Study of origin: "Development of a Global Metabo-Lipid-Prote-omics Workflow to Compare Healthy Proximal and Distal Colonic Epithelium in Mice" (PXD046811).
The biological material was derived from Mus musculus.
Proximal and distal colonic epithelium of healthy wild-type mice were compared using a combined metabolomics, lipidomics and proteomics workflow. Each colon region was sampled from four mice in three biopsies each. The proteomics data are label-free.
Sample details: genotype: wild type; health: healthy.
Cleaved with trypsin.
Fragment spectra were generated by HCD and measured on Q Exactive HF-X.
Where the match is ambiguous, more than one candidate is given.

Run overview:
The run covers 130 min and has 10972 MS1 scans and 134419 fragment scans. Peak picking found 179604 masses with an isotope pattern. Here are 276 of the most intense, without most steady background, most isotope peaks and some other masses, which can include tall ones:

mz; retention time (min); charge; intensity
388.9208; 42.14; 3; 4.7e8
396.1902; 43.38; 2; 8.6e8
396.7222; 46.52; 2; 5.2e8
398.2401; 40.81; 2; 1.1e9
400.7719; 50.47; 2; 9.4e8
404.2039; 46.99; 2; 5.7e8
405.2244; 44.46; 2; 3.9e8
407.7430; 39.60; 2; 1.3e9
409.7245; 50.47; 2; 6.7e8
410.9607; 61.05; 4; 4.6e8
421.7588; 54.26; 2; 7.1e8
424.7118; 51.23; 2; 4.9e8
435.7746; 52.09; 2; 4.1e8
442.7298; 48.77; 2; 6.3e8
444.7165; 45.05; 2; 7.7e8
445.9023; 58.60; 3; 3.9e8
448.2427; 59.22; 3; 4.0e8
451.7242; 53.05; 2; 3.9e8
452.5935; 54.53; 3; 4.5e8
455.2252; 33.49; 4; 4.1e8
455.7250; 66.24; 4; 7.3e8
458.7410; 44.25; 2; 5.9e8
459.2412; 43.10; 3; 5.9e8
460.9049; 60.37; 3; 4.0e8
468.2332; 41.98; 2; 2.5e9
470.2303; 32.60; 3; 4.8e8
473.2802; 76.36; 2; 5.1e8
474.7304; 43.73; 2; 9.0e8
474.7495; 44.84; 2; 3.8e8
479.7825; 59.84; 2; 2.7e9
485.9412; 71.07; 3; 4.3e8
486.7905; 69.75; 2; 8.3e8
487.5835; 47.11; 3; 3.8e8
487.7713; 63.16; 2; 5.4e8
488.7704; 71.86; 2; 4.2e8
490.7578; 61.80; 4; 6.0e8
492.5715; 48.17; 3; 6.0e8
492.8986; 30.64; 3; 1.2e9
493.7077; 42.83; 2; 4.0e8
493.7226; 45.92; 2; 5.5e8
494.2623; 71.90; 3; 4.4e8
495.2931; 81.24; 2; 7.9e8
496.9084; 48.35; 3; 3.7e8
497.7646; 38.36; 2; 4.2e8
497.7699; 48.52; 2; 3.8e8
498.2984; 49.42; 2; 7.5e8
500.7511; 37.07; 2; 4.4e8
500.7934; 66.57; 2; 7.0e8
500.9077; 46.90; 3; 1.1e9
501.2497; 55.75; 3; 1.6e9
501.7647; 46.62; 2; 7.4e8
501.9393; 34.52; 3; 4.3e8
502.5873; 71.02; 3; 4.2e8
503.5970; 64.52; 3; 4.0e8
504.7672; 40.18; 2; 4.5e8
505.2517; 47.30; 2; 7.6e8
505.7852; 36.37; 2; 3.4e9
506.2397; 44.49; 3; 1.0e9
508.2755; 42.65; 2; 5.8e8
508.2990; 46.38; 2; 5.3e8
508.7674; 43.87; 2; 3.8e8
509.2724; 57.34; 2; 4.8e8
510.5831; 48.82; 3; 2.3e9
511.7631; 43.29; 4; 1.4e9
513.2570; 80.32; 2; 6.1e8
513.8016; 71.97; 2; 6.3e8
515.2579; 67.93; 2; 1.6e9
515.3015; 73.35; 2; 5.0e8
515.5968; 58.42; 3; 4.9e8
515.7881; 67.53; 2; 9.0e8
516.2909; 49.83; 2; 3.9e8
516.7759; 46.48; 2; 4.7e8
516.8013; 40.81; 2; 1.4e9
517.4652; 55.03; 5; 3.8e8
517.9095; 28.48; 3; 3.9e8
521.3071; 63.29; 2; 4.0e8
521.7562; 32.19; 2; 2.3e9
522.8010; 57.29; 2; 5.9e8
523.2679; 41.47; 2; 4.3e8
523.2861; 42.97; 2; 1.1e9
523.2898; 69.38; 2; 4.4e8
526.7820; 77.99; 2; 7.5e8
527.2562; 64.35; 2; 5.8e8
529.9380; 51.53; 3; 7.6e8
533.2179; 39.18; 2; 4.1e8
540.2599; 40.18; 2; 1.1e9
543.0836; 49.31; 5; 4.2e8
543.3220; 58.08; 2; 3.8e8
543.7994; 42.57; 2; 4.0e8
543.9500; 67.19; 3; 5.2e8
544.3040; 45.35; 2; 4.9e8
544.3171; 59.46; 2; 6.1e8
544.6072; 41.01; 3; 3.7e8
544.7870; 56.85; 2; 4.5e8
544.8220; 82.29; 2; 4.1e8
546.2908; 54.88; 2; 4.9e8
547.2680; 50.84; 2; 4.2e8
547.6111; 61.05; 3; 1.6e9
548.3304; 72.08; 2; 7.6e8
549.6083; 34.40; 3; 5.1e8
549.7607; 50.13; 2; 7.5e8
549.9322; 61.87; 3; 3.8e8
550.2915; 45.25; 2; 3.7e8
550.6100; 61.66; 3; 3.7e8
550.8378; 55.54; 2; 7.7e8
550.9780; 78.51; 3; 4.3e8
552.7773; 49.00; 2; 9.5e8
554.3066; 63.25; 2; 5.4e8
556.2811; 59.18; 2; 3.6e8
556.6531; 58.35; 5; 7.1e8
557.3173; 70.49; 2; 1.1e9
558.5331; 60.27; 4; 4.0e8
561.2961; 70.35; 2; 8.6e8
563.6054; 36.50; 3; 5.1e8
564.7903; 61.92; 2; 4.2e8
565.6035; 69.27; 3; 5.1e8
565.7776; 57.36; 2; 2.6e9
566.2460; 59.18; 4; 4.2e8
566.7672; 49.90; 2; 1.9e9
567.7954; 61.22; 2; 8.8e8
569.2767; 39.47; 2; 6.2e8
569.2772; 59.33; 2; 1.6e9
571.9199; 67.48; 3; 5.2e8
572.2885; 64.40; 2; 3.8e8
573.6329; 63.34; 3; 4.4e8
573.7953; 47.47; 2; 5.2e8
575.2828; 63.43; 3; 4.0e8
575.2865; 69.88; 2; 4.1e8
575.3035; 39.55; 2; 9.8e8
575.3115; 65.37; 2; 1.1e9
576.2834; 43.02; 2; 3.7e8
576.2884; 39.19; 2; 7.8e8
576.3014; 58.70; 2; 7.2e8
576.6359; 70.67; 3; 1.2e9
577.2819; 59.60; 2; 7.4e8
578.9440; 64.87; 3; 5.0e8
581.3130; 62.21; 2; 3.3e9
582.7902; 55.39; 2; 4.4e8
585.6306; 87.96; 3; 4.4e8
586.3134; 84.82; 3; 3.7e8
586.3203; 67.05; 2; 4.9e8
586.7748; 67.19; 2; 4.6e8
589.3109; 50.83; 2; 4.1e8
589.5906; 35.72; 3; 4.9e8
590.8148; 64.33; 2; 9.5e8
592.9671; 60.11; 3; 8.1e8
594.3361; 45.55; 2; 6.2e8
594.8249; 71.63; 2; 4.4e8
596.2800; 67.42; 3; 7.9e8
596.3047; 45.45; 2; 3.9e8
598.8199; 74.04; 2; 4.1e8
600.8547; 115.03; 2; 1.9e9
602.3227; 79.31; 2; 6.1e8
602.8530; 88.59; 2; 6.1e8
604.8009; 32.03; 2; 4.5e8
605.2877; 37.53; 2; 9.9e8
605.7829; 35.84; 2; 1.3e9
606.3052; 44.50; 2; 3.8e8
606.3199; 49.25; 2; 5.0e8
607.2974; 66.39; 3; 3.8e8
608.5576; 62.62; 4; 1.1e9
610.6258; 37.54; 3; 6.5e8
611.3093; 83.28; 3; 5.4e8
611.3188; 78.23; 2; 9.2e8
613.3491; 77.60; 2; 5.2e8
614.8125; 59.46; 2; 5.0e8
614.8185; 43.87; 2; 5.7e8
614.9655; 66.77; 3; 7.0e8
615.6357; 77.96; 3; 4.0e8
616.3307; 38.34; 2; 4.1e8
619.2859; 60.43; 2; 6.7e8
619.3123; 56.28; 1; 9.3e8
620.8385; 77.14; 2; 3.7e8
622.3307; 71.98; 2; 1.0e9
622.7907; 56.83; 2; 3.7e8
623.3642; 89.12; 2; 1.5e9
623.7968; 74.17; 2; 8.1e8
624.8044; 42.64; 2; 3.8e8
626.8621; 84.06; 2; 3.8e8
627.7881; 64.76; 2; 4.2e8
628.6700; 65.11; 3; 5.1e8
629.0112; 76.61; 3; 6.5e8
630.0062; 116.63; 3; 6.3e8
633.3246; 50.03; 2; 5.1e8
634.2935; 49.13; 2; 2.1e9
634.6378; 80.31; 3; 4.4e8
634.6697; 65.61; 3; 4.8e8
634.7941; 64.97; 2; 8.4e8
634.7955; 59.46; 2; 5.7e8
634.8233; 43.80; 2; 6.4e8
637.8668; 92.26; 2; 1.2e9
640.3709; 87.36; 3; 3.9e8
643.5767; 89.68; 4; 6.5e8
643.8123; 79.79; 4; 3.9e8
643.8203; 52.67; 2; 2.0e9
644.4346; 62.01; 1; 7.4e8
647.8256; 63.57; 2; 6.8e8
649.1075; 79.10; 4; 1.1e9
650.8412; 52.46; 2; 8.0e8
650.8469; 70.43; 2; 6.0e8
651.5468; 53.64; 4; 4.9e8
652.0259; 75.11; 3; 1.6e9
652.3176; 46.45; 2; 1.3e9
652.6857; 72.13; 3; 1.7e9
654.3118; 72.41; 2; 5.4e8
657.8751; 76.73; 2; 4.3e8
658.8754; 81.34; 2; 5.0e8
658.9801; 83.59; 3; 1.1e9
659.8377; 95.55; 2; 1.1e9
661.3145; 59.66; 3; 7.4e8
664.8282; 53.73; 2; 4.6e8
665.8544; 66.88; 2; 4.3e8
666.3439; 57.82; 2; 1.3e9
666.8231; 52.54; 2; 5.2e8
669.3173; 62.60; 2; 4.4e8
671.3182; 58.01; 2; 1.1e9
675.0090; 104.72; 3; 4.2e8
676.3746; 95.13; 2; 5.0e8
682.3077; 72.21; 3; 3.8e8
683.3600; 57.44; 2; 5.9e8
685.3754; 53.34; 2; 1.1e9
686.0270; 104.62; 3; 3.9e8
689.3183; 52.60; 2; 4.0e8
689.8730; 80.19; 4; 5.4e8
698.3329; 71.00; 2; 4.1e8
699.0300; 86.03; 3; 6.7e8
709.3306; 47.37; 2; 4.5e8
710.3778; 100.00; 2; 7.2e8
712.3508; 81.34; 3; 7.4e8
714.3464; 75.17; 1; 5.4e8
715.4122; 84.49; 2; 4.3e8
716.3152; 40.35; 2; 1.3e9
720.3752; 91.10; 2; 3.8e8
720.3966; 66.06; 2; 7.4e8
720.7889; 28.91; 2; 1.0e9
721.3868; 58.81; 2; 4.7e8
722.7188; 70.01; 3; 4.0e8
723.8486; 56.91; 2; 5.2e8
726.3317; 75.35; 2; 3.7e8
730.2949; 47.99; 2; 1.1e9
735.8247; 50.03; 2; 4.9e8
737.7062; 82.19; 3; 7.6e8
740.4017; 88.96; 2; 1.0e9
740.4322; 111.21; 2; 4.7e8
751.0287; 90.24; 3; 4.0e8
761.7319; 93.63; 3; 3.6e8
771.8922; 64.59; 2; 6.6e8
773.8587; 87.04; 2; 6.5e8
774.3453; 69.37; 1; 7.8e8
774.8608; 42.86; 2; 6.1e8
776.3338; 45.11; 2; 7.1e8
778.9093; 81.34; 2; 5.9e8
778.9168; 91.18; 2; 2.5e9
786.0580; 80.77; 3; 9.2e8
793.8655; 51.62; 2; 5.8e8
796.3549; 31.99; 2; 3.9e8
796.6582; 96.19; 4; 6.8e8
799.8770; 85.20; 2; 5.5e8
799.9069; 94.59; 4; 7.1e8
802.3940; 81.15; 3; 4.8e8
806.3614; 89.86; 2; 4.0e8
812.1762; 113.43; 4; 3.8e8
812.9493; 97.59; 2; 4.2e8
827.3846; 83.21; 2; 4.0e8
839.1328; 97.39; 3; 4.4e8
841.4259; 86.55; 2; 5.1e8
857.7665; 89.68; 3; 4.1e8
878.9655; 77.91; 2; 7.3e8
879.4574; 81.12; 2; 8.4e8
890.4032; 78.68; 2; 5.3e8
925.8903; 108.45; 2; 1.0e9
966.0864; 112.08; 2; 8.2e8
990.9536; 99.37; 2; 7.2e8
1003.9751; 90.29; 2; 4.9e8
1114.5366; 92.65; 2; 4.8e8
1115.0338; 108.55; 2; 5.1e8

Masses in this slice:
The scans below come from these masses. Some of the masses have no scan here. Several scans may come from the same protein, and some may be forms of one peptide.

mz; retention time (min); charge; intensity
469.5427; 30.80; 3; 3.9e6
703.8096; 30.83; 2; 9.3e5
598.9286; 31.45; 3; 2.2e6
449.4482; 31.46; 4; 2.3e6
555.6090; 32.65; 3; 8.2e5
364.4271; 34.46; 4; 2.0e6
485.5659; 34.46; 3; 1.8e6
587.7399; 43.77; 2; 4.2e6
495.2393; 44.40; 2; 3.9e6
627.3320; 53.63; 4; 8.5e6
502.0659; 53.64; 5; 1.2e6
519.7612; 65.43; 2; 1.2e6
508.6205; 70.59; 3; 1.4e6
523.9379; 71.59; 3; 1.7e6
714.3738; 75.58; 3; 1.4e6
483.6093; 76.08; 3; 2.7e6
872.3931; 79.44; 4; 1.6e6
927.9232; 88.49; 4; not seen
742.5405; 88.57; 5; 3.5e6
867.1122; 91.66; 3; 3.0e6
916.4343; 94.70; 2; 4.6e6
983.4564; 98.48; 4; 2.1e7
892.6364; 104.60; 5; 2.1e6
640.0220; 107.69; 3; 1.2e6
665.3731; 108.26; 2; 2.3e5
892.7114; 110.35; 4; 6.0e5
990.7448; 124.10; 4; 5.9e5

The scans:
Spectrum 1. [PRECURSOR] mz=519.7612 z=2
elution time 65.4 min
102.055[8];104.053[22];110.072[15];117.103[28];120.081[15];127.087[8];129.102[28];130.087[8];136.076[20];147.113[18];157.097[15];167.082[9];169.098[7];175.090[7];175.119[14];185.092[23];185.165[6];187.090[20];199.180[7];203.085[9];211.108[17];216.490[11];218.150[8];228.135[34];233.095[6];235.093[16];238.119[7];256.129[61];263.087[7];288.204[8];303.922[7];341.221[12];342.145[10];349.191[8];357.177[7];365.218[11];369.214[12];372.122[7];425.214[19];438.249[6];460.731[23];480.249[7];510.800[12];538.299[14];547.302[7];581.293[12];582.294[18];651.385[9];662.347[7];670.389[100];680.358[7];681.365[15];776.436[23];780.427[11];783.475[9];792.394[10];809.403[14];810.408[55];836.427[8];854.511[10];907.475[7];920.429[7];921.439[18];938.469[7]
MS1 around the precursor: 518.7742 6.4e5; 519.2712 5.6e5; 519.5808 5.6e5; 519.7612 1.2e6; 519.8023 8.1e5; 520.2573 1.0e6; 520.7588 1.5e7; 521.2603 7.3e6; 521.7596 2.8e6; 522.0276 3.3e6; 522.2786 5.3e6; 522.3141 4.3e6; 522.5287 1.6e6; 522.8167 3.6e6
Ion assignments:
y1 +K 147.113
y2 +A 218.150
y3 +M 349.191
y7 776.436
y8 +M 907.475
b2 +MM 263.087
y1-H2O 129.102
y1-NH3 130.087
a2 235.093
imm(M) 104.053
Rank 1: MMTNLVMAK
Chance of being right: 0.90
From: Spastin (Spast, Q9QYY8)
Apparently also in the isolation window: SPALPTPLSR, charge 2, m/z 519.80; its peaks: y1 175.119, b2 185.092, b3 256.129, b4 369.214, y6 670.389, y7 783.475, y8 854.511

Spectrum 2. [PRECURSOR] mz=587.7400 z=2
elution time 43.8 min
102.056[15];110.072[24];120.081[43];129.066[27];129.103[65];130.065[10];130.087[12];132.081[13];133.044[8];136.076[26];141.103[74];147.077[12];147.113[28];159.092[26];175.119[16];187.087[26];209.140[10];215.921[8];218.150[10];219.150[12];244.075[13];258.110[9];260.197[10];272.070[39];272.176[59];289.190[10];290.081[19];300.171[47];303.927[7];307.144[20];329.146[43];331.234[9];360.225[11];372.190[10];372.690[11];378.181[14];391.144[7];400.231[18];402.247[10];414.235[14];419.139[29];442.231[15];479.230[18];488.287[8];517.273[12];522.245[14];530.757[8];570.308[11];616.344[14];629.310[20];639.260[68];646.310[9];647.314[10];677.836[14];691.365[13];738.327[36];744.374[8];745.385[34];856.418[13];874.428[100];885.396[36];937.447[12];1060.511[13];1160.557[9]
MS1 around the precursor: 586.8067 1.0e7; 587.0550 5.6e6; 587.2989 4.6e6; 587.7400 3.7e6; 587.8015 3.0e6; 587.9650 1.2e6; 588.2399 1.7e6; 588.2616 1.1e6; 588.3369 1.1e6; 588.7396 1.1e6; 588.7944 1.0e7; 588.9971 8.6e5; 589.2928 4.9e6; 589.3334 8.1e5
Ion assignments:
y1 +K 147.113
y2 +C(+57.02) 307.144
y3 +A 378.181
y4 +T 479.230
y5 +C(+57.02) 639.260
y6 +V 738.327
y7 +F 885.396
b2 +EC(+57.02) 290.081
y1-H2O 129.103
y1-NH3 130.087
b2-H2O 272.070
b3-H2O 419.139
a1 102.056
imm(F) 120.081
imm(C(cam)) 133.044
Rank 1: EC(+57.02)FVC(+57.02)TAC(+57.02)K
Chance of being right: 0.99
From: Four and a half LIM domains protein 2 (Fhl2, O70433)
Apparently also in the isolation window: LWEEQQAAAK, charge 2, m/z 587.30; its peaks: y2 218.150, y3 289.190, b2 300.171, y4 360.225, y5 488.287, y6 616.344, y7 745.385, y8 874.428, y9 1060.511

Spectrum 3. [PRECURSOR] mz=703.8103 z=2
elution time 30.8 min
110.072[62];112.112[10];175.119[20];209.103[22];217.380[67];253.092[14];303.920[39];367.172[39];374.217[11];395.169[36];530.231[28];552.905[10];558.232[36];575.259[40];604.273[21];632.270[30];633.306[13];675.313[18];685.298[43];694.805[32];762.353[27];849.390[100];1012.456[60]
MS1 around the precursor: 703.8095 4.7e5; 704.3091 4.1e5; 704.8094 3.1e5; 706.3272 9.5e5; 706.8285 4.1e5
Ion assignments:
y1 +R 175.119
y3 +AQ 374.217
y6 +EQM 762.353
y7 +S 849.390
y8 +Y 1012.456
y9++ +H 575.259
b4 395.169
b5 +Y 558.232
a4 367.172
p-H2O++ 694.805
internal-DH 253.092
imm(H) 110.072
Rank 1: AADHYSEQMAQR
Chance of being right: 0.99
From: Guanylate-binding protein 9 (Gbp9, Q8BTS3) (or a close relative)

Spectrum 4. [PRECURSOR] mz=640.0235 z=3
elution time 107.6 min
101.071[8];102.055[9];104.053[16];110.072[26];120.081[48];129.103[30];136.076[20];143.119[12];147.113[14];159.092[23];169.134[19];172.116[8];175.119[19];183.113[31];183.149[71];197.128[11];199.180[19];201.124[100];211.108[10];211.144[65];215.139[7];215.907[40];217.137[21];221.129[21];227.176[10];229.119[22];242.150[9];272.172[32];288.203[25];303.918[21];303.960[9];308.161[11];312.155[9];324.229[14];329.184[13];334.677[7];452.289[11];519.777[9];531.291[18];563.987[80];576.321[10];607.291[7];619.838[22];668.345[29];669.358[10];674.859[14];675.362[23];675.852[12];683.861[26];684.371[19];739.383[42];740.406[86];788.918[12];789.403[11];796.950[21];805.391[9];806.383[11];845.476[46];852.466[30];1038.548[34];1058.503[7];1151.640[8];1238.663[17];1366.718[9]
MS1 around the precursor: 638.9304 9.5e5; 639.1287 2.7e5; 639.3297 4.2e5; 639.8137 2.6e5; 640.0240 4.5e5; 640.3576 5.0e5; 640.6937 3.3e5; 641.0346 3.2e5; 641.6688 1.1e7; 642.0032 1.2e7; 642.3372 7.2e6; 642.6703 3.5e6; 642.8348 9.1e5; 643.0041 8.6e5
Ion assignments:
y1 +R 175.119
y2 +I 288.203
y4 +NE 531.291
y5 +H 668.345
y5++ 334.677
y6 +A 739.383
y7 +L 852.466
y8 +W 1038.548
y8++ 519.777
y9 +L 1151.640
y9++ 576.321
y10 +S 1238.663
y10++ 619.838
y11 +Q 1366.718
y11++ 683.861
y12++ +L 740.406
y13++ +L 796.950
y14++ +P 845.476
y14+++ 563.987
b2 +EV 229.119
y11-H2O++ 674.859
b2-H2O 211.108
b3-H2O 308.161
a1 102.055
a2 201.124
internal-VP-CO 169.134
internal-PL-CO 183.149
internal-VP 197.128
internal-LL-CO 199.180
internal-PL 211.144
internal-LL 227.176
internal-LQ 242.150
internal-PLL 324.229
internal-LQS 329.184
internal-PLLQ 452.289
imm(Q) 101.071
imm(H) 110.072
imm(W) 159.092
Rank 1: EVPLLQSLWLAHNEIR
Chance of being right: 0.99
From: Immunoglobulin superfamily containing leucine-rich repeat protein (Islr, Q6GU68)

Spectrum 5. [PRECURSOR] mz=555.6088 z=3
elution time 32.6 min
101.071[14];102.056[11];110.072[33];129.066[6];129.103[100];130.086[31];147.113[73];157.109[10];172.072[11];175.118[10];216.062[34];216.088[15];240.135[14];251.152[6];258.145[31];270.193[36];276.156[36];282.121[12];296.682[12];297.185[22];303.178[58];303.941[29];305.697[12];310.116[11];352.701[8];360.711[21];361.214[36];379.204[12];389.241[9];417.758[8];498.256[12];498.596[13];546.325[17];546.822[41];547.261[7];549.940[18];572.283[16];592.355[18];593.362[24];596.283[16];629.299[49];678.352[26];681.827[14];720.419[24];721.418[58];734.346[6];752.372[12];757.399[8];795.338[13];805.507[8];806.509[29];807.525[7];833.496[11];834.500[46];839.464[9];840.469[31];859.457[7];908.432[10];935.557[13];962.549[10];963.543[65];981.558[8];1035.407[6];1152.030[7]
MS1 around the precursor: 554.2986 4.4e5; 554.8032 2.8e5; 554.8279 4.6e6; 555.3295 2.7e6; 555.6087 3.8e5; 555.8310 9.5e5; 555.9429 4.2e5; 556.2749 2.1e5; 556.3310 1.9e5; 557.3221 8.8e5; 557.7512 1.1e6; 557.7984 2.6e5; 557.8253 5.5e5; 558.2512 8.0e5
Ion assignments:
y1 +R 175.118
y2 +Q 303.178
y5 +PGD 572.283
y6 +G 629.299
y7 +K 757.399
y7++ 379.204
y15++ 678.352
b3 +N(+0.98)GH 310.116
b10 795.338
b11 +L 908.432
b16++ 681.827
y1-H2O 157.109
a3 282.121
p-NH3+++ 549.940
imm(Q) 101.071
imm(H) 110.072
Rank 1: N(+0.98)GHGAASAAGLKGPGDQR
Chance of being right: 0.85
From: Ethanolamine-phosphate cytidylyltransferase (Pcyt2, Q922E4)

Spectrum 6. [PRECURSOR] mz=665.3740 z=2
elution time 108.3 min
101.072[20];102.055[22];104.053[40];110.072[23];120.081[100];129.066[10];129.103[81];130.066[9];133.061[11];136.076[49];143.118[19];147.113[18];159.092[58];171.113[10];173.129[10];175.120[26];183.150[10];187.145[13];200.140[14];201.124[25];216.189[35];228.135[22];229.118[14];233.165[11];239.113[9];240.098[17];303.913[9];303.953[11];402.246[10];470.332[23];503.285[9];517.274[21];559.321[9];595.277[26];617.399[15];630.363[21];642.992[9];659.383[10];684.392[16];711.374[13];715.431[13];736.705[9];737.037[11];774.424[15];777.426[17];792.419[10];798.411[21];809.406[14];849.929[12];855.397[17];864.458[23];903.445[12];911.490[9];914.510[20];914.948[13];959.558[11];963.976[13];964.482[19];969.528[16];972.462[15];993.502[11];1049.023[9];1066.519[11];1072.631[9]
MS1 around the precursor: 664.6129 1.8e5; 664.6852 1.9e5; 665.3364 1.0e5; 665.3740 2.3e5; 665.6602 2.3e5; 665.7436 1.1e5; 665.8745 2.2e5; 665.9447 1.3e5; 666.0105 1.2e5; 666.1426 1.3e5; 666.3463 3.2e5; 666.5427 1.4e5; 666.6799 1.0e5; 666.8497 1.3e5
Ion assignments:
y1 +K 147.113
y4 +PLL 470.332
y5 +F 617.399
y8 +NDI 959.558
y9 +L 1072.631
y1-H2O 129.103
b2-H2O 240.098
a1 102.055
imm(Q) 101.072
imm(F) 120.081
Rank 1: EQLNDIFPLLK
Chance of being right: 0.99
From: Tryptophan 5-hydroxylase 1 (Tph1, P17532)

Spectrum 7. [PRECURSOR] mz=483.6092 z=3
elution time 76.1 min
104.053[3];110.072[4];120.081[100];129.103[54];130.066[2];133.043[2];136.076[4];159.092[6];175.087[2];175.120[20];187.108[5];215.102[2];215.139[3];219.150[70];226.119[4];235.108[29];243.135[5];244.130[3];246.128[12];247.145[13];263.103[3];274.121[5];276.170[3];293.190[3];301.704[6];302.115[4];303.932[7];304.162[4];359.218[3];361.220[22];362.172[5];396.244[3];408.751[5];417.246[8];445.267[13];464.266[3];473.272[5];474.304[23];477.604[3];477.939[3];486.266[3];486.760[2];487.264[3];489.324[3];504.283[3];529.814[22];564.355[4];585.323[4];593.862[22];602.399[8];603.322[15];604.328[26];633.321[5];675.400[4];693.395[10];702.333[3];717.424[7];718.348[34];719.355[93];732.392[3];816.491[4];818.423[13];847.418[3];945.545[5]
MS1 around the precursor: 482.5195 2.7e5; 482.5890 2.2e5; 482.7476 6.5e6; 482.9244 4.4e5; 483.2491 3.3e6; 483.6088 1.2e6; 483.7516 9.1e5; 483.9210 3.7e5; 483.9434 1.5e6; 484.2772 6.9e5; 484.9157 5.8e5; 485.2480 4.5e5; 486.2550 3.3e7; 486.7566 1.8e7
Ion assignments:
y1 +R 175.120
y3 +SV 361.220
y4 +L 474.304
y5 +K 602.399
y5++ 301.704
y6 +D 717.424
y6++ 359.218
y7 +V 816.491
y7++ 408.751
y8 +E 945.545
y8++ 473.272
y9++ +L 529.814
y10++ +K 593.862
y10+++ 396.244
y11+++ +F 445.267
b2 +DF 263.103
b4 +KL 504.283
b5 +E 633.321
b6 +V 732.392
b7 +D 847.418
y5-NH3++ 293.190
y8-H2O++ 464.266
b4-H2O 486.266
b4-NH3++ 244.130
a2 235.108
p-H2O+++ 477.604
p-NH3+++ 477.939
internal-SV 187.108
internal-VD 215.102
internal-LE-CO 215.139
internal-LE 243.135
internal-FK 276.170
imm(F) 120.081
Rank 1: DFKLEVDKLSVR
Chance of being right: 0.99
From: Filamin A-interacting protein 1-like (Filip1l, Q6P6L0)
Apparently also in the isolation window: FVDWIER, charge 2, m/z 482.75; its peaks: b2 247.145, y2 304.162, b3 362.172, y3 417.246, y4 603.322, y5 718.348

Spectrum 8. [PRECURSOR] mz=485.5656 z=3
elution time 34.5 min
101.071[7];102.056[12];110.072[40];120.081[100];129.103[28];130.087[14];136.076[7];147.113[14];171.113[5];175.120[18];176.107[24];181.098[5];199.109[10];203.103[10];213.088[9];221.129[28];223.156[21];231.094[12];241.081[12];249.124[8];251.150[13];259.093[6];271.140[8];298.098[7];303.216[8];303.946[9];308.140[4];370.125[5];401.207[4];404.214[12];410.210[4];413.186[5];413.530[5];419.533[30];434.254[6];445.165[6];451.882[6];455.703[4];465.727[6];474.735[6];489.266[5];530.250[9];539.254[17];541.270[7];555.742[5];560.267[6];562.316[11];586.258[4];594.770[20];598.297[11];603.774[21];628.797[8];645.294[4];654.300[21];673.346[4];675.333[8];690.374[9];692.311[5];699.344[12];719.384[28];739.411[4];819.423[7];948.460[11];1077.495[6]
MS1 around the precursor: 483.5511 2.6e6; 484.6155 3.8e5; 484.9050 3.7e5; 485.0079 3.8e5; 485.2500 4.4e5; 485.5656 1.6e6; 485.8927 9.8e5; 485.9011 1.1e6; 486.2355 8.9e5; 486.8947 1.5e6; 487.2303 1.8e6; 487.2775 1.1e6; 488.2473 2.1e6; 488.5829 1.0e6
Ion assignments:
y1 +K 147.113
y4 +GAE 404.214
y5 +H 541.270
y5++ 271.140
y6 +G 598.297
y7 +T 699.344
y10++ +C(+57.02)FL 560.267
y11++ +H 628.797
y11+++ 419.533
y12+++ +P 451.882
b2 +TP 199.109
y1-H2O 129.103
y1-NH3 130.087
b2-H2O 181.098
a2 171.113
internal-HC(+57.02)F 445.165
imm(E) 102.056
imm(H) 110.072
imm(F) 120.081
Rank 1: TPHC(+57.02)FLTGHGAEK
Chance of being right: 0.99
From: Isoaspartyl peptidase/L-asparaginase (Asrgl1, Q8C0M9)
Apparently also in the isolation window: FTEEEEQQMKR, charge 3, m/z 485.56; its peaks: y1 175.120, b2 249.124, y2 303.216, y3 434.254, y4 562.316, y5 690.374, y7 948.460, y8 1077.495

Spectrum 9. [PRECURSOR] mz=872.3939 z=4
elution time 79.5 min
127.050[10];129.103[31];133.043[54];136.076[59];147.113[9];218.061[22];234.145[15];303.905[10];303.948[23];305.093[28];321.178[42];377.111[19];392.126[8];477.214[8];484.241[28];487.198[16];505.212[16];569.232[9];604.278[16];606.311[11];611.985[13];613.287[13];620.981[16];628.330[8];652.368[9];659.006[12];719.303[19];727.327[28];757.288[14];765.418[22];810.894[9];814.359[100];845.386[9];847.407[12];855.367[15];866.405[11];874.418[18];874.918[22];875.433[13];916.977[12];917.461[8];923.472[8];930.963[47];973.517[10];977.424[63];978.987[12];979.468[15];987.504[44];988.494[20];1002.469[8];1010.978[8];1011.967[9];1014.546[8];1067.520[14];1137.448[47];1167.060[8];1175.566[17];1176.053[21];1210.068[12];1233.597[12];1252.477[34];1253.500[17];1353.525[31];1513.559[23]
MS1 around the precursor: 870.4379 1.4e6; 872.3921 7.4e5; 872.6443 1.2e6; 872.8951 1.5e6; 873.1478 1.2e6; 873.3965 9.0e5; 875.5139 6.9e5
Ion assignments:
y1 +K 147.113
y2 +S 234.145
y3 +S 321.178
y4 +Y 484.241
y5 +E 613.287
y6 +N 727.327
y7 +S 814.359
y8 +Y 977.424
y9 +C(+57.02) 1137.448
y9++ 569.232
y10 +D 1252.477
y11 +T 1353.525
y12 +C(+57.02) 1513.559
y12++ 757.288
b2 +C(+57.02)G 218.061
b3 +S 305.093
b4 +S 392.126
b5 +L 505.212
b6 +V 604.278
b7 +D 719.303
b8 +K 847.407
b12 1233.597
b16++ 874.418
b17++ +L 930.963
b17+++ 620.981
b18++ +L 987.504
b19++ +C(+57.02) 1067.520
b21++ +TD 1175.566
y1-H2O 129.103
b5-H2O 487.198
b18-NH3++ 978.987
b21-NH3++ 1167.060
a1 133.043
a5 477.214
internal-C(+57.02)TD 377.111
imm(Y) 136.076
b16++ isotope 874.918
Rank 1: C(+57.02)GSSLVDKPFAAKEEQLLC(+57.02)TDC(+57.02)YSNEYSSK
Chance of being right: 0.99
From: Four and a half LIM domains protein 2 (Fhl2, O70433)

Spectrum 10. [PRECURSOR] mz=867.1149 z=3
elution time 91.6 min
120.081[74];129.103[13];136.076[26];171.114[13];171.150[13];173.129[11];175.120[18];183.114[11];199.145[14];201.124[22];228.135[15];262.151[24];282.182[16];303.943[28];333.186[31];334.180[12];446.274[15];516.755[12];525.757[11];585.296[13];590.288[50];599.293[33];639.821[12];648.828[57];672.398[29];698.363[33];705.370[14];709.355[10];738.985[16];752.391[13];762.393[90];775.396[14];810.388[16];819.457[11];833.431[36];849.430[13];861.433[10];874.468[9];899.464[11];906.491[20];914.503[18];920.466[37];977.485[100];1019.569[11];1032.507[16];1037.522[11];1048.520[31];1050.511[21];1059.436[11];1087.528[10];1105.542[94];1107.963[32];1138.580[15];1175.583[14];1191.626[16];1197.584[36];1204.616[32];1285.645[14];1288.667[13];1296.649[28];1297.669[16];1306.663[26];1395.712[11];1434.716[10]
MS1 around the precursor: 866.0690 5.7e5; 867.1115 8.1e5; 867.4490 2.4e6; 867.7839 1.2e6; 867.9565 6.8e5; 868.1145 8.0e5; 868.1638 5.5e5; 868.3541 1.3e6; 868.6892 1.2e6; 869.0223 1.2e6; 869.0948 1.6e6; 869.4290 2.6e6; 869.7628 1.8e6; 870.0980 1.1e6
Ion assignments:
y1 +R 175.120
y2 +S 262.151
y3 +A 333.186
y4 +L 446.274
y6 +C(+57.02)V 705.370
y7 +G 762.393
y8 +A 833.431
y9 +S 920.466
y10 +G 977.485
y11 +A 1048.520
y12 +G 1105.542
y13 +V 1204.616
b2 +VA 171.114
b10 1050.511
b10++ 525.757
b11 +F 1197.584
b11++ 599.293
b12 +V 1296.649
b12++ 648.828
b13 +V 1395.712
b13++ 698.363
y12-H2O 1087.528
b10-H2O 1032.507
b10-H2O++ 516.755
b11-H2O++ 590.288
b12-H2O++ 639.821
p-NH3+++ 861.433
internal-VV-CO 171.150
internal-VV 199.145
internal-VGA 228.135
imm(F) 120.081
imm(Y) 136.076
Rank 1: VASVGKDEYTFVVVGAGSAGC(+57.02)VLASR
Chance of being right: 0.99
From: Choline dehydrogenase, mitochondrial (Chdh, Q8BJ64)

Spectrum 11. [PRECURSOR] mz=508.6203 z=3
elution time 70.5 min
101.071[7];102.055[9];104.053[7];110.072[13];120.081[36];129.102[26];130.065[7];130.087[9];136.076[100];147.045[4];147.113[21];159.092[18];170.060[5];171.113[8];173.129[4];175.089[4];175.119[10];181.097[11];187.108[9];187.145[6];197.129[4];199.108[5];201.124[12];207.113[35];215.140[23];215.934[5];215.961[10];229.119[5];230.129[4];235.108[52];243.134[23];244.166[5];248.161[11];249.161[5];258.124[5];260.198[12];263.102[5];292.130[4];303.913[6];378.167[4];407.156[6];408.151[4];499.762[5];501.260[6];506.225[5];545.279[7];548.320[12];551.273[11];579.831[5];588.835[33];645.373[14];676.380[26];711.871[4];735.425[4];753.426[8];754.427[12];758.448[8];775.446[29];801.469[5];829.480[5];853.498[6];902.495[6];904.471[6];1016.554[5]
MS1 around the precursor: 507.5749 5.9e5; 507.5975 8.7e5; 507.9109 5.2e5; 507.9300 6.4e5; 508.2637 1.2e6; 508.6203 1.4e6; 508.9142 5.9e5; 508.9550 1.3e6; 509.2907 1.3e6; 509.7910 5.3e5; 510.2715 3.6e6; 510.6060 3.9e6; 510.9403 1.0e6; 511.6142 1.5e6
Ion assignments:
y1 +K 147.113
y2 +T 248.161
y10++ 588.835
y11++ +L 645.373
b2 +AY 235.108
y1-H2O 129.102
y1-NH3 130.087
y10-H2O++ 579.831
a2 207.113
internal-PT-CO 171.113
internal-VT-CO 173.129
internal-PT-H2O 181.097
internal-PT 199.108
internal-VT 201.124
imm(Q) 101.071
imm(F) 120.081
imm(Y) 136.076
Rank 1: AYLPTDKQFLVTK
Chance of being right: 0.90
From: Ubiquitin-like-conjugating enzyme ATG3 (Atg3, Q9CPX6)

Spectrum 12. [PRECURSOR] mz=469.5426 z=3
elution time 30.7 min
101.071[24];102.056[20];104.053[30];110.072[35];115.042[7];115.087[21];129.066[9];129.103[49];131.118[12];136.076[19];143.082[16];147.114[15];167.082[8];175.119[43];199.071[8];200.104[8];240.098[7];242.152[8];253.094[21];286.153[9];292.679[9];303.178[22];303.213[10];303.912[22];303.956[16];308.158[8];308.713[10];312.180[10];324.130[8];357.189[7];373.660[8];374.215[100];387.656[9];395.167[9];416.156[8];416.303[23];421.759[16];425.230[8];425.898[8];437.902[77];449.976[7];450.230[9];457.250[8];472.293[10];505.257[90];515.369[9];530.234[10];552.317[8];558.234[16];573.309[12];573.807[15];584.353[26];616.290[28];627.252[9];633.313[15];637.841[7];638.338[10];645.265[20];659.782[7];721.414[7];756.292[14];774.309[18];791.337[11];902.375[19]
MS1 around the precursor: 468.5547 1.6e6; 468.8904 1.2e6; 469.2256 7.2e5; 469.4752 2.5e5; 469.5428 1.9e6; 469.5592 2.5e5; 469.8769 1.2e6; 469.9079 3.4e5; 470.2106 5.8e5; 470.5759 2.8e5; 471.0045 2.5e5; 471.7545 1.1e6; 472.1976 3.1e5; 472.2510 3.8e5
The same neutral mass as scan 3, in a different charge state and at about the same time. The peaks in common include scan 3's b4, b5, y1 and y3.
Ion assignments:
y1 +R 175.119
y2 +Q 303.178
y3 +A 374.215
y4 +M 505.257
y5 +Q 633.313
b2 +AA 143.082
b4 +DH 395.167
b5 +Y 558.234
b6 +S 645.265
b7 +E 774.309
b7++ 387.656
b8 +Q 902.375
y2-NH3 286.153
y3-NH3 357.189
y5-NH3 616.290
y11-NH3++ 659.782
b3-H2O 240.098
b6-H2O 627.252
b7-H2O 756.292
a2 115.087
a5 530.234
internal-AQ 200.104
internal-DH 253.094
internal-ADH 324.130
internal-DHY 416.156
imm(Q) 101.071
imm(E) 102.056
imm(M) 104.053
imm(H) 110.072
imm(Y) 136.076
Rank 1: AADHYSEQMAQR
Chance of being right: 0.99
From: Guanylate-binding protein 9 (Gbp9, Q8BTS3) (or a close relative)

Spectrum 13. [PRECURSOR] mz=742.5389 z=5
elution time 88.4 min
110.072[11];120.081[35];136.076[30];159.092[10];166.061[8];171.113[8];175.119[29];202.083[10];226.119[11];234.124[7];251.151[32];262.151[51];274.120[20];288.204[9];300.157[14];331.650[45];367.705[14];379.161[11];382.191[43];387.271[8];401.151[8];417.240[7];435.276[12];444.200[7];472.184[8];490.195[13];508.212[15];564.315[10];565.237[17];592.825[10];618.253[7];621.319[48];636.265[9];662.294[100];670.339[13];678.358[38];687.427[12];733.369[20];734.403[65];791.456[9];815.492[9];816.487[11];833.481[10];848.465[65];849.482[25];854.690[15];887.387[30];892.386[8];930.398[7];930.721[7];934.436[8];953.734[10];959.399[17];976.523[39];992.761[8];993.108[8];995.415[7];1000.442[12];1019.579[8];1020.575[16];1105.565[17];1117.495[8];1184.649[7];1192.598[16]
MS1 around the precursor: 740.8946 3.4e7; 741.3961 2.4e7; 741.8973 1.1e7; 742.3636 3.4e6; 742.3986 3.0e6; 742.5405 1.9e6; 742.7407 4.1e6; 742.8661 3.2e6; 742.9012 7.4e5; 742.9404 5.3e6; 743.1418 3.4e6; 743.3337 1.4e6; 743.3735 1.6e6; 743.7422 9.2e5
Ion assignments:
y1 +R 175.119
y2 +S 262.151
y5 +GMD 565.237
y6 +P 662.294
y6++ 331.650
y10 1117.495
y20+++ 854.690
y21+++ +L 892.386
y22+++ +N 930.398
y23+++ +S 959.399
b2 +IH 251.151
b3 +M 382.191
b6 +PAA 621.319
b7 +L 734.403
b7++ 367.705
b8++ +V 417.240
y5-H2O++ 274.120
internal-SN 202.083
internal-PQ 226.119
internal-PGMD 401.151
imm(H) 110.072
imm(Y) 136.076
imm(W) 159.092
Rank 1: IHMPAALVSNLC(+57.02)DDKYNWYYHTEPQPGMDSR
Chance of being right: 0.99
From: Choline dehydrogenase, mitochondrial (Chdh, Q8BJ64)
Apparently also in the isolation window: GSFSEQGINEFLR, charge 2, m/z 742.36; its peaks: y2 288.204, b4 379.161, y4 564.315, b6 636.265, y5 678.358, y7 848.465, y8 976.523, y9 1105.565, y10 1192.598

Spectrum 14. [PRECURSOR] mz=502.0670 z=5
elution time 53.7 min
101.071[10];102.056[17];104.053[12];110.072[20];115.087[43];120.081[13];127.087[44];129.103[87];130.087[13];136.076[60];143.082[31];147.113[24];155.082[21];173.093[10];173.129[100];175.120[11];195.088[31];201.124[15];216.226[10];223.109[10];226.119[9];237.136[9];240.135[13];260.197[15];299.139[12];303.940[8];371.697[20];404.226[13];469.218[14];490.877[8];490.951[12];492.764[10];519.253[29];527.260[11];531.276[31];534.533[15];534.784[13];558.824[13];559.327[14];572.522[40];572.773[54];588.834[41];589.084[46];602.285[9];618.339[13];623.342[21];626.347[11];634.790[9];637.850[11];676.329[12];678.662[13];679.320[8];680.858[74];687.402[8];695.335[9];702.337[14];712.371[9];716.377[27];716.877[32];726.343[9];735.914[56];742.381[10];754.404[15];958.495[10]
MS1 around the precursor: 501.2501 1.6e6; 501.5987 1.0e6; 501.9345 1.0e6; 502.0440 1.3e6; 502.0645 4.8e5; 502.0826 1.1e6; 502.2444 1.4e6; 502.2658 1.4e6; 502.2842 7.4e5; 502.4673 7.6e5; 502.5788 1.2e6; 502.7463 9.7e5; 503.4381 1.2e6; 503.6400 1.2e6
Ion assignments:
y1 +R 175.120
y3 +TQ 404.226
y4 +D 519.253
y8 958.495
b2 +GH 195.088
b10++ 531.276
imm(Q) 101.071
imm(E) 102.056
imm(H) 110.072
imm(Y) 136.076
Rank 1: GHPALEDKNVPVYKPQTLDTQR
Chance of being right: 0.90
From: Choline dehydrogenase, mitochondrial (Chdh, Q8BJ64)

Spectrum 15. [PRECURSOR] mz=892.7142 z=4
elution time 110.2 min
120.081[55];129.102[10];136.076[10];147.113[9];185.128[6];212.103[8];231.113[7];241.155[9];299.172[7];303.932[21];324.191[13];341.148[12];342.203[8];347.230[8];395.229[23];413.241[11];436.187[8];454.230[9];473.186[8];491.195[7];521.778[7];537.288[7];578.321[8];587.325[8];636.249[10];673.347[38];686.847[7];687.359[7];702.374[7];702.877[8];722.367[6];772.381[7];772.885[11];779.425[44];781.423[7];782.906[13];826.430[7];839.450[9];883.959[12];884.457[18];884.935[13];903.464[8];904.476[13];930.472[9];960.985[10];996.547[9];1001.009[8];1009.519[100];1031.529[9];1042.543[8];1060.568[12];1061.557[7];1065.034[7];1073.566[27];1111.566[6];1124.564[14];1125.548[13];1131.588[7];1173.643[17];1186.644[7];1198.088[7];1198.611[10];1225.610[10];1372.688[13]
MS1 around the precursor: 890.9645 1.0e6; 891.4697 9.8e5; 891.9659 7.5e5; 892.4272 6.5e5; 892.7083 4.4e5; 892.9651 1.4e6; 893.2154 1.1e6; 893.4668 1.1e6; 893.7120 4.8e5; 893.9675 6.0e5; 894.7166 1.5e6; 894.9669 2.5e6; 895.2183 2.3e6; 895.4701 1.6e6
Ion assignments:
y1 +K 147.113
y3 +C(+57.02)E 436.187
y9 1073.566
y9++ 537.288
y10 +L 1186.644
y13++ +SQY 782.906
y14++ +I 839.450
y16++ +NE 960.985
y17++ +P 1009.519
y17+++ 673.347
y19++ +TE 1124.564
y20++ +F 1198.088
y24+++ 930.472
b2 +IA 185.128
b3 +N 299.172
b7 779.425
b10 +PPS 1060.568
b11 +L 1173.643
b11++ 587.325
y1-H2O 129.102
y17-NH3++ 1001.009
y18-H2O++ 1065.034
b4-NH3 395.229
b10-H2O 1042.543
b10-H2O++ 521.778
b11-H2O++ 578.321
b13-H2O++ 702.374
b13-NH3++ 702.877
internal-PN 212.103
internal-EPN 341.148
internal-PNEI 454.230
imm(F) 120.081
imm(Y) 136.076
Rank 1: IANLMHVPPSLFTEPNEISQYLPIKEAVC(+57.02)EK
Chance of being right: 0.90
From: TIP41-like protein (Tiprl, Q8BH58)

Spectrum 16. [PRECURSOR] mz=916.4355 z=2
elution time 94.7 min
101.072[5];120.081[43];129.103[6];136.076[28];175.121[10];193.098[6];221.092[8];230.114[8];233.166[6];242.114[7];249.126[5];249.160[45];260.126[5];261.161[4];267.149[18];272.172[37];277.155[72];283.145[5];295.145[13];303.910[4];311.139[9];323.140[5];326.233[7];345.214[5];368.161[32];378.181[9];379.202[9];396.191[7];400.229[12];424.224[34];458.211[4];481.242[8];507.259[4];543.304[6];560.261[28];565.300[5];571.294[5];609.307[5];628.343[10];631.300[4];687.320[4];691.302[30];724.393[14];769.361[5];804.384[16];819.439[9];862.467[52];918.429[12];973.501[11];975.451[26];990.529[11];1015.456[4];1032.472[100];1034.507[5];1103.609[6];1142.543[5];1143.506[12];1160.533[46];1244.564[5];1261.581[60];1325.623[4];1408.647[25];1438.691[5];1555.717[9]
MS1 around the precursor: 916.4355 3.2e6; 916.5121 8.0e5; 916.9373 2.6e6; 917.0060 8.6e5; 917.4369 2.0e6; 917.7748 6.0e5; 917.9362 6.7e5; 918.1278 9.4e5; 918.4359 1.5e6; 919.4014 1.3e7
Ion assignments:
y1 +R 175.121
y2 +P 272.172
y3 +Q 400.229
y4 +C(+57.02) 560.261
y5 +M 691.302
y6 +L 804.384
y7 +N 918.429
y8 +G 975.451
y9 +G 1032.472
y10 +Q 1160.533
y11 +T 1261.581
y12 +F 1408.647
y13 +F 1555.717
b2 +LY 277.155
b3 +F 424.224
b4 +F 571.294
y10-NH3 1143.506
y11-NH3 1244.564
y13-H2O++ 769.361
a2 249.160
internal-TQ 230.114
internal-FT 249.126
internal-FF-CO 267.149
internal-YF-CO 283.145
internal-FF 295.145
internal-YF 311.139
internal-FFT-H2O 378.181
internal-FFT 396.191
internal-YFF 458.211
imm(Q) 101.072
imm(F) 120.081
imm(Y) 136.076
Rank 1: LYFFTQGGNLMC(+57.02)QPR
Chance of being right: 0.99
From: DCC-interacting protein 13-beta (Appl2, Q8K3G9)

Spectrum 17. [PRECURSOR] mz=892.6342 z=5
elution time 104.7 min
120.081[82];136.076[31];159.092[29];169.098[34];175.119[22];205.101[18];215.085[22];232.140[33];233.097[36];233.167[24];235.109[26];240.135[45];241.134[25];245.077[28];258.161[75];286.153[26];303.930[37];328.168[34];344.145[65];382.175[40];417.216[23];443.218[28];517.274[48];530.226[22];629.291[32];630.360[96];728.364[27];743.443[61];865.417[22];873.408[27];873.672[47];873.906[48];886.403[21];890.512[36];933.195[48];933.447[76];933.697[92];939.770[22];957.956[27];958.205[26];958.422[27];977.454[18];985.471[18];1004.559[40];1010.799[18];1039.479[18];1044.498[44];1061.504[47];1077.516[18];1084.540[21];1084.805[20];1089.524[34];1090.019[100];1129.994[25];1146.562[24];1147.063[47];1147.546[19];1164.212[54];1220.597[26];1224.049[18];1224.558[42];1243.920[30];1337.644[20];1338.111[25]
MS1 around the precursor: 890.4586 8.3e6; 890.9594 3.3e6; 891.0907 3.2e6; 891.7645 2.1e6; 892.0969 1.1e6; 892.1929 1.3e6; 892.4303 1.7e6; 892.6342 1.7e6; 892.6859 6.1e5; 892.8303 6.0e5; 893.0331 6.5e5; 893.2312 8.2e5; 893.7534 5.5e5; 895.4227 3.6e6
Ion assignments:
y1 +R 175.119
y2 +G 232.140
y26+++ 1010.799
y27+++ +T 1044.498
y28+++ +V 1077.516
y30+++ +PY 1164.212
y33+++ +PAA 1243.920
b2 +WV 286.153
b4 +DE 530.226
b5 +V 629.291
b6 +V 728.364
a2 258.161
internal-PAA 240.135
internal-VDE 344.145
imm(F) 120.081
imm(Y) 136.076
imm(W) 159.092
Rank 1: WVDEVVPAAPYVTTLETLDKHNC(+57.02)DFC(+57.02)VHGNDITLTVDGR picked at isotope +2
Chance of being right: 0.70
From: Ethanolamine-phosphate cytidylyltransferase (Pcyt2, Q922E4), if the peptide is right

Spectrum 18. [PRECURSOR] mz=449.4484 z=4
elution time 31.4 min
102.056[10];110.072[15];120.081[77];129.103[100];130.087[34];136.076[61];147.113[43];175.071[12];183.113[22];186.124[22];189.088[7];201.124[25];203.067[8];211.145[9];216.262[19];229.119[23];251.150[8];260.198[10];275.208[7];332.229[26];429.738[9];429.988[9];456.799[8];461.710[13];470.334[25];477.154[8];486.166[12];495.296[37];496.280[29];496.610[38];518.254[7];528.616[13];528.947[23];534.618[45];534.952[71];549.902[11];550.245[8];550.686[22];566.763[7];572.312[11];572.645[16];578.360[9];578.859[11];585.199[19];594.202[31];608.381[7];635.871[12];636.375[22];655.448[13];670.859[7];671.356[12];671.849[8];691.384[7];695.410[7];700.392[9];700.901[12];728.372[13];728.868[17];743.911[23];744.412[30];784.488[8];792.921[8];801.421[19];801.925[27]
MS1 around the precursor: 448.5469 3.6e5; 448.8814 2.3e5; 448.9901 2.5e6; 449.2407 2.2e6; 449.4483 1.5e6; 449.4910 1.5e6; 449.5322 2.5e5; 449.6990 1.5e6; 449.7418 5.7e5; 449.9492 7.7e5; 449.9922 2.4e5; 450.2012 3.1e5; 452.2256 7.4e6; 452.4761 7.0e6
Ion assignments:
y1 +K 147.113
y2 +K 275.208
y3 +G 332.229
y4 +Y 495.296
y5 +L 608.381
y6 +S 695.410
y13+++ 549.902
b7++ 486.166
b8++ +E 550.686
b9++ +S 594.202
y1-H2O 129.103
y1-NH3 130.087
b7-H2O++ 477.154
b9-H2O++ 585.199
imm(E) 102.056
imm(H) 110.072
imm(F) 120.081
imm(Y) 136.076
Rank 1: FDC(+57.02)HHC(+57.02)NESLYGKK
Chance of being right: 0.99
From: Four and a half LIM domains protein 2 (Fhl2, O70433)

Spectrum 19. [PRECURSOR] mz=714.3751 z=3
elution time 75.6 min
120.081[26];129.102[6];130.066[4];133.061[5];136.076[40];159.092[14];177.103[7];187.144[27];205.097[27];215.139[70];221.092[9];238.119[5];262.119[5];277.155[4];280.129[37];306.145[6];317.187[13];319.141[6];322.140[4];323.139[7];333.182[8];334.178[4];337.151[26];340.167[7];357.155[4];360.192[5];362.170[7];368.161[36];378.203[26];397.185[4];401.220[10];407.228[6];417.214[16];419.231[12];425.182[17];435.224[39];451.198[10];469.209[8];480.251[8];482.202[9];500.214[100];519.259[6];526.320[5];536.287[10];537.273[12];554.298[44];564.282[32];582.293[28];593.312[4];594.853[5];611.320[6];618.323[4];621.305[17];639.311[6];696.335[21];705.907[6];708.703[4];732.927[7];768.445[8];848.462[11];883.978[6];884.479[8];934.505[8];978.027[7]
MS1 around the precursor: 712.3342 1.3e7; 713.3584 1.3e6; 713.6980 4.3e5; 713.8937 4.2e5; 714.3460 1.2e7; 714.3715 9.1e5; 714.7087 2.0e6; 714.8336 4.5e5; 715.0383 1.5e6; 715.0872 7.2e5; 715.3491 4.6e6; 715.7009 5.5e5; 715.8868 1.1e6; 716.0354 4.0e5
Ion assignments:
y9++ 526.320
y10++ +H 594.853
y12++ +YL 732.927
y13++ +A 768.445
y14++ +C(+57.02) 848.462
y15++ +A 883.978
y16++ +T 934.505
y17++ +S 978.027
b3-H2O 357.155
p-NH3+++ 708.703
imm(Y) 136.076
imm(W) 159.092
y15++ isotope 884.479
Rank 1: WSTAC(+57.02)AYLHPVLSRPNLR
Chance of being right: 0.90
From: Choline dehydrogenase, mitochondrial (Chdh, Q8BJ64)

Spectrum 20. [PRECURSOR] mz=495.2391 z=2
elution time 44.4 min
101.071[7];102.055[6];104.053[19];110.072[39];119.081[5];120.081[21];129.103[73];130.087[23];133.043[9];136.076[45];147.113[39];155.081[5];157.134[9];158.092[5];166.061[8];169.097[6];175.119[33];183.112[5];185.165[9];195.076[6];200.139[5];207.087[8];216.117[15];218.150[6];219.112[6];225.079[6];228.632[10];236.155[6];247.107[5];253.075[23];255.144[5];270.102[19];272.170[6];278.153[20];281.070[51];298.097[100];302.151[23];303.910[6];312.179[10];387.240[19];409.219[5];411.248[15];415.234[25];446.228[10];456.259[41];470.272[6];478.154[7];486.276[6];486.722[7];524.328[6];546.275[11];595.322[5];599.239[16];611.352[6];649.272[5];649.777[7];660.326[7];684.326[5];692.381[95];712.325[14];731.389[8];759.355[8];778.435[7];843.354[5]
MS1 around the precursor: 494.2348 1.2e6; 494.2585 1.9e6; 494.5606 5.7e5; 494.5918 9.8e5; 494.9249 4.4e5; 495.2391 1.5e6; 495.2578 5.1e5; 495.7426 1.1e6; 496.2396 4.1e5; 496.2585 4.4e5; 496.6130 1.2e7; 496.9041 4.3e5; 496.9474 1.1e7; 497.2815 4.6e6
Ion assignments:
y1 +K 147.113
y2 +M 278.153
y5 +GFI 595.322
y6 +P 692.381
b2 +C(+57.02)H 298.097
b5 +PGF 599.239
b6 +I 712.325
y1-H2O 129.103
y1-NH3 130.087
a1 133.043
a2 270.102
a6 684.326
p-NH3++ 486.722
internal-PG 155.081
internal-PGF 302.151
internal-PGFI 415.234
internal-PGFIM 546.275
imm(M) 104.053
imm(H) 110.072
imm(F) 120.081
Rank 1: C(+57.02)HPGFIMK
Chance of being right: 0.99
From: Complement component receptor 1-like protein (Cr1l, Q64735)

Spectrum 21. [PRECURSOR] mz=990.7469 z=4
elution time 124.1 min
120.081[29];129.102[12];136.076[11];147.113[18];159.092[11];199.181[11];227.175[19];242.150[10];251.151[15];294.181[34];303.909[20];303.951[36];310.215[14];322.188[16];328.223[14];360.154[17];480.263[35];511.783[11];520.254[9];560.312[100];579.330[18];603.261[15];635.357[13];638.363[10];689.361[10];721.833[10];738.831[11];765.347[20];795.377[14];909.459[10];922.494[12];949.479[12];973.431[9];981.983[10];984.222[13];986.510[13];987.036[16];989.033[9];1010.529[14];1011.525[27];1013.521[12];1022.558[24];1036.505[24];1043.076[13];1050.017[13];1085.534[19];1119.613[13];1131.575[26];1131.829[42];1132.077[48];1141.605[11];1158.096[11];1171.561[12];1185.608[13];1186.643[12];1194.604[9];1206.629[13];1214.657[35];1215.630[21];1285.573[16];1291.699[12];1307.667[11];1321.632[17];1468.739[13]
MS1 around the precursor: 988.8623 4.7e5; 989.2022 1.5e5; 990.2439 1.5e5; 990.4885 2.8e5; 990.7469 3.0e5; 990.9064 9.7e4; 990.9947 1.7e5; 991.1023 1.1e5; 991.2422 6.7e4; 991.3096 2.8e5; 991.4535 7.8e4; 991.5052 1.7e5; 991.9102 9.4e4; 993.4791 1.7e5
Ion assignments:
y1 +K 147.113
y2 +F 294.181
y3 +W 480.263
y4 +V 579.330
y7 +C(+57.02)GI 909.459
y8 +T 1010.529
y10 +DC(+57.02) 1285.573
y12++ +PF 765.347
b2 +LH 251.151
b3 +A 322.188
b6 +LAE 635.357
b10 1011.525
b18++ 922.494
b20++ +QI 1043.076
b23++ +NDN 1214.657
y1-H2O 129.102
internal-PFD 360.154
imm(F) 120.081
imm(W) 159.092
Rank 1: LHALAEGTFAPLTALSHLQINDNPFDC(+57.02)TC(+57.02)GIVWFK picked at isotope +3
Chance of being right: 0.75
Competing matches: LHALAEGTFAPLTALSHLQIN(+0.98)DNPFDC(+57.02)TC(+57.02)GIVWFK picked at isotope +2, 0.05
The extra dalton could be deamidation or an isotope peak.
From: Immunoglobulin superfamily containing leucine-rich repeat protein (Islr, Q6GU68)

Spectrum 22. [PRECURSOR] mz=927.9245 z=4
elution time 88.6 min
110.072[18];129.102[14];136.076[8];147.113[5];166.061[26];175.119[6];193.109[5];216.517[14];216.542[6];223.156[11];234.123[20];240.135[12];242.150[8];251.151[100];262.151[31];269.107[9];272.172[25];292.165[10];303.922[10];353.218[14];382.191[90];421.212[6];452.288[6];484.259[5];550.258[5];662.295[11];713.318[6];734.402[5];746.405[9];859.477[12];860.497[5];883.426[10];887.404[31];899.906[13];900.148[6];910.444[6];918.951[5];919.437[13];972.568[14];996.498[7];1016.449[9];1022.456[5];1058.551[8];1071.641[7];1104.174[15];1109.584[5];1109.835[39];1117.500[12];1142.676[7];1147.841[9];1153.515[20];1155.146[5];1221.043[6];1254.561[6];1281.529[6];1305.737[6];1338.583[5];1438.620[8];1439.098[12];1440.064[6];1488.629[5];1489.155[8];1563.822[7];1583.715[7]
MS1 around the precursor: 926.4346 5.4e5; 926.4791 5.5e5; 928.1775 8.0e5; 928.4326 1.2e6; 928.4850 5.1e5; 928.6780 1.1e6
The same neutral mass as scan 13, in a different charge state and at about the same time. Recurring here: that scan's b2, b3, b7, y1, y2, y6 and y10.
Ion assignments:
y1 +R 175.119
y2 +S 262.151
y6 662.295
y8 +PQ 887.404
y9 +E 1016.449
y10 +T 1117.500
y11 +H 1254.561
y20++ 1281.529
y23++ +SNL 1438.620
y28+++ 1109.835
y29+++ +M 1153.515
b2 +IH 251.151
b3 +M 382.191
b7 734.402
a2 223.156
internal-PAA 240.135
internal-HM 269.107
internal-KY 292.165
internal-PAAL 353.218
internal-PAALV 452.288
imm(H) 110.072
imm(Y) 136.076
Rank 1: IHMPAALVSNLC(+57.02)DDKYNWYYHTEPQPGMDSR
Chance of being right: 0.90
From: Choline dehydrogenase, mitochondrial (Chdh, Q8BJ64)

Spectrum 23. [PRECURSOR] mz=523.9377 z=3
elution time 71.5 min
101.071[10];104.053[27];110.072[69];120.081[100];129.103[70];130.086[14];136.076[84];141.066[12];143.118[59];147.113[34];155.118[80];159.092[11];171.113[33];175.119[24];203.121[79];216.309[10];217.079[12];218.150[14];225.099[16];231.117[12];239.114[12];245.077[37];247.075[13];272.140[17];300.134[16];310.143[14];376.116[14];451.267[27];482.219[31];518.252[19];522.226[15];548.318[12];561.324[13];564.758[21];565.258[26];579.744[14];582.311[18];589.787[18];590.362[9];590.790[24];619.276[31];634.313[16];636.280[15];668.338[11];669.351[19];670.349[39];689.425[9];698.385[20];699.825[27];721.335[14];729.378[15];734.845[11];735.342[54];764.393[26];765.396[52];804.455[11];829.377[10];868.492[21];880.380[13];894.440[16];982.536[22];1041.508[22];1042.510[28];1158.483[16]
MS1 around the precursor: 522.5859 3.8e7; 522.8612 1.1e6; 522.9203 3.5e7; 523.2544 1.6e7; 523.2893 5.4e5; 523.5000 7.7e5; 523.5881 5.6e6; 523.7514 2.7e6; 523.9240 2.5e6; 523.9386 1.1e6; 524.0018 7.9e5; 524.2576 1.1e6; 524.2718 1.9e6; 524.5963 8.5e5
Ion assignments:
y1 +K 147.113
y2 +A 218.150
y5 +TEL 561.324
y6 +H 698.385
y8 +GL 868.492
y9 +N 982.536
y10++ +L 548.318
y12++ +DE 670.349
b2 +VM 231.117
y1-H2O 129.103
y1-NH3 130.086
a2 203.121
internal-MDE 376.116
imm(M) 104.053
imm(H) 110.072
Rank 1: VMDELNGLHTELAK
Chance of being right: 0.99
From: DCC-interacting protein 13-beta (Appl2, Q8K3G9)

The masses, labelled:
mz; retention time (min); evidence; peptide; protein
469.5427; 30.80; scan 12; AADHYSEQMAQR; Gbp9 (or a close relative)
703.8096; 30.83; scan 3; AADHYSEQMAQR; Gbp9 (or a close relative)
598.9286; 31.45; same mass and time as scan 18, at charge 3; FDC(+57.02)HHC(+57.02)NESLYGKK; Fhl2
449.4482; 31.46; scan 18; FDC(+57.02)HHC(+57.02)NESLYGKK; Fhl2
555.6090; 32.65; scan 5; N(+0.98)GHGAASAAGLKGPGDQR; Pcyt2
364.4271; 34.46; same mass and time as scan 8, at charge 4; TPHC(+57.02)FLTGHGAEK; Asrgl1
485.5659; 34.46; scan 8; TPHC(+57.02)FLTGHGAEK; Asrgl1
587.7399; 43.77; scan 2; EC(+57.02)FVC(+57.02)TAC(+57.02)K; Fhl2
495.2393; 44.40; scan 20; C(+57.02)HPGFIMK; Cr1l
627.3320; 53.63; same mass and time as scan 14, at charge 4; GHPALEDKNVPVYKPQTLDTQR; Chdh
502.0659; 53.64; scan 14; GHPALEDKNVPVYKPQTLDTQR; Chdh
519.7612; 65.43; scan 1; MMTNLVMAK; Spast
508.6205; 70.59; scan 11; AYLPTDKQFLVTK; Atg3
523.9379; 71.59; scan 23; VMDELNGLHTELAK; Appl2
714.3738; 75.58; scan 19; WSTAC(+57.02)AYLHPVLSRPNLR; Chdh
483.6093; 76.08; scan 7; DFKLEVDKLSVR; Filip1l
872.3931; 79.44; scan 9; C(+57.02)GSSLVDKPFAAKEEQLLC(+57.02)TDC(+57.02)YSNEYSSK; Fhl2
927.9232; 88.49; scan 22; IHMPAALVSNLC(+57.02)DDKYNWYYHTEPQPGMDSR; Chdh
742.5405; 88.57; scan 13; IHMPAALVSNLC(+57.02)DDKYNWYYHTEPQPGMDSR; Chdh
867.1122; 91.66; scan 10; VASVGKDEYTFVVVGAGSAGC(+57.02)VLASR; Chdh
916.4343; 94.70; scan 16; LYFFTQGGNLMC(+57.02)QPR; Appl2
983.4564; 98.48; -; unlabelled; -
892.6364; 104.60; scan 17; WVDEVVPAAPYVTTLETLDKHNC(+57.02)DFC(+57.02)VHGNDITLTVDGR picked at isotope +2 (uncertain); Pcyt2, if the peptide is right
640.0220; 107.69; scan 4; EVPLLQSLWLAHNEIR; Islr
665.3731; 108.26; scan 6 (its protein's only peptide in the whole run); EQLNDIFPLLK; Tph1 (rests on one peptide)
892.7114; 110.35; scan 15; IANLMHVPPSLFTEPNEISQYLPIKEAVC(+57.02)EK; Tiprl
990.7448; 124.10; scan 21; LHALAEGTFAPLTALSHLQINDNPFDC(+57.02)TC(+57.02)GIVWFK picked at isotope +3 (uncertain); Islr

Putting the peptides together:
- Scans 2, 9 and 18: 3 peptides of Four and a half LIM domains protein 2 (Fhl2, O70433). These scans cover residues 5-18, 71-100 and 184-192 of its 279 residues.
- Scans 4 and 21: 2 peptides of Immunoglobulin superfamily containing leucine-rich repeat protein (Islr, Q6GU68). These scans cover residues 72-87 and 158-192 of its 428 residues.
- Scans 10, 13, 14, 19 and 22: 4 peptides of Choline dehydrogenase, mitochondrial (Chdh, Q8BJ64). These scans cover residues 35-60, 90-120, 240-257 and 575-596 of its 596 residues.
- Scans 16 and 23: 2 peptides of DCC-interacting protein 13-beta (Appl2, Q8K3G9). These scans cover residues 92-105 and 300-314 of its 662 residues.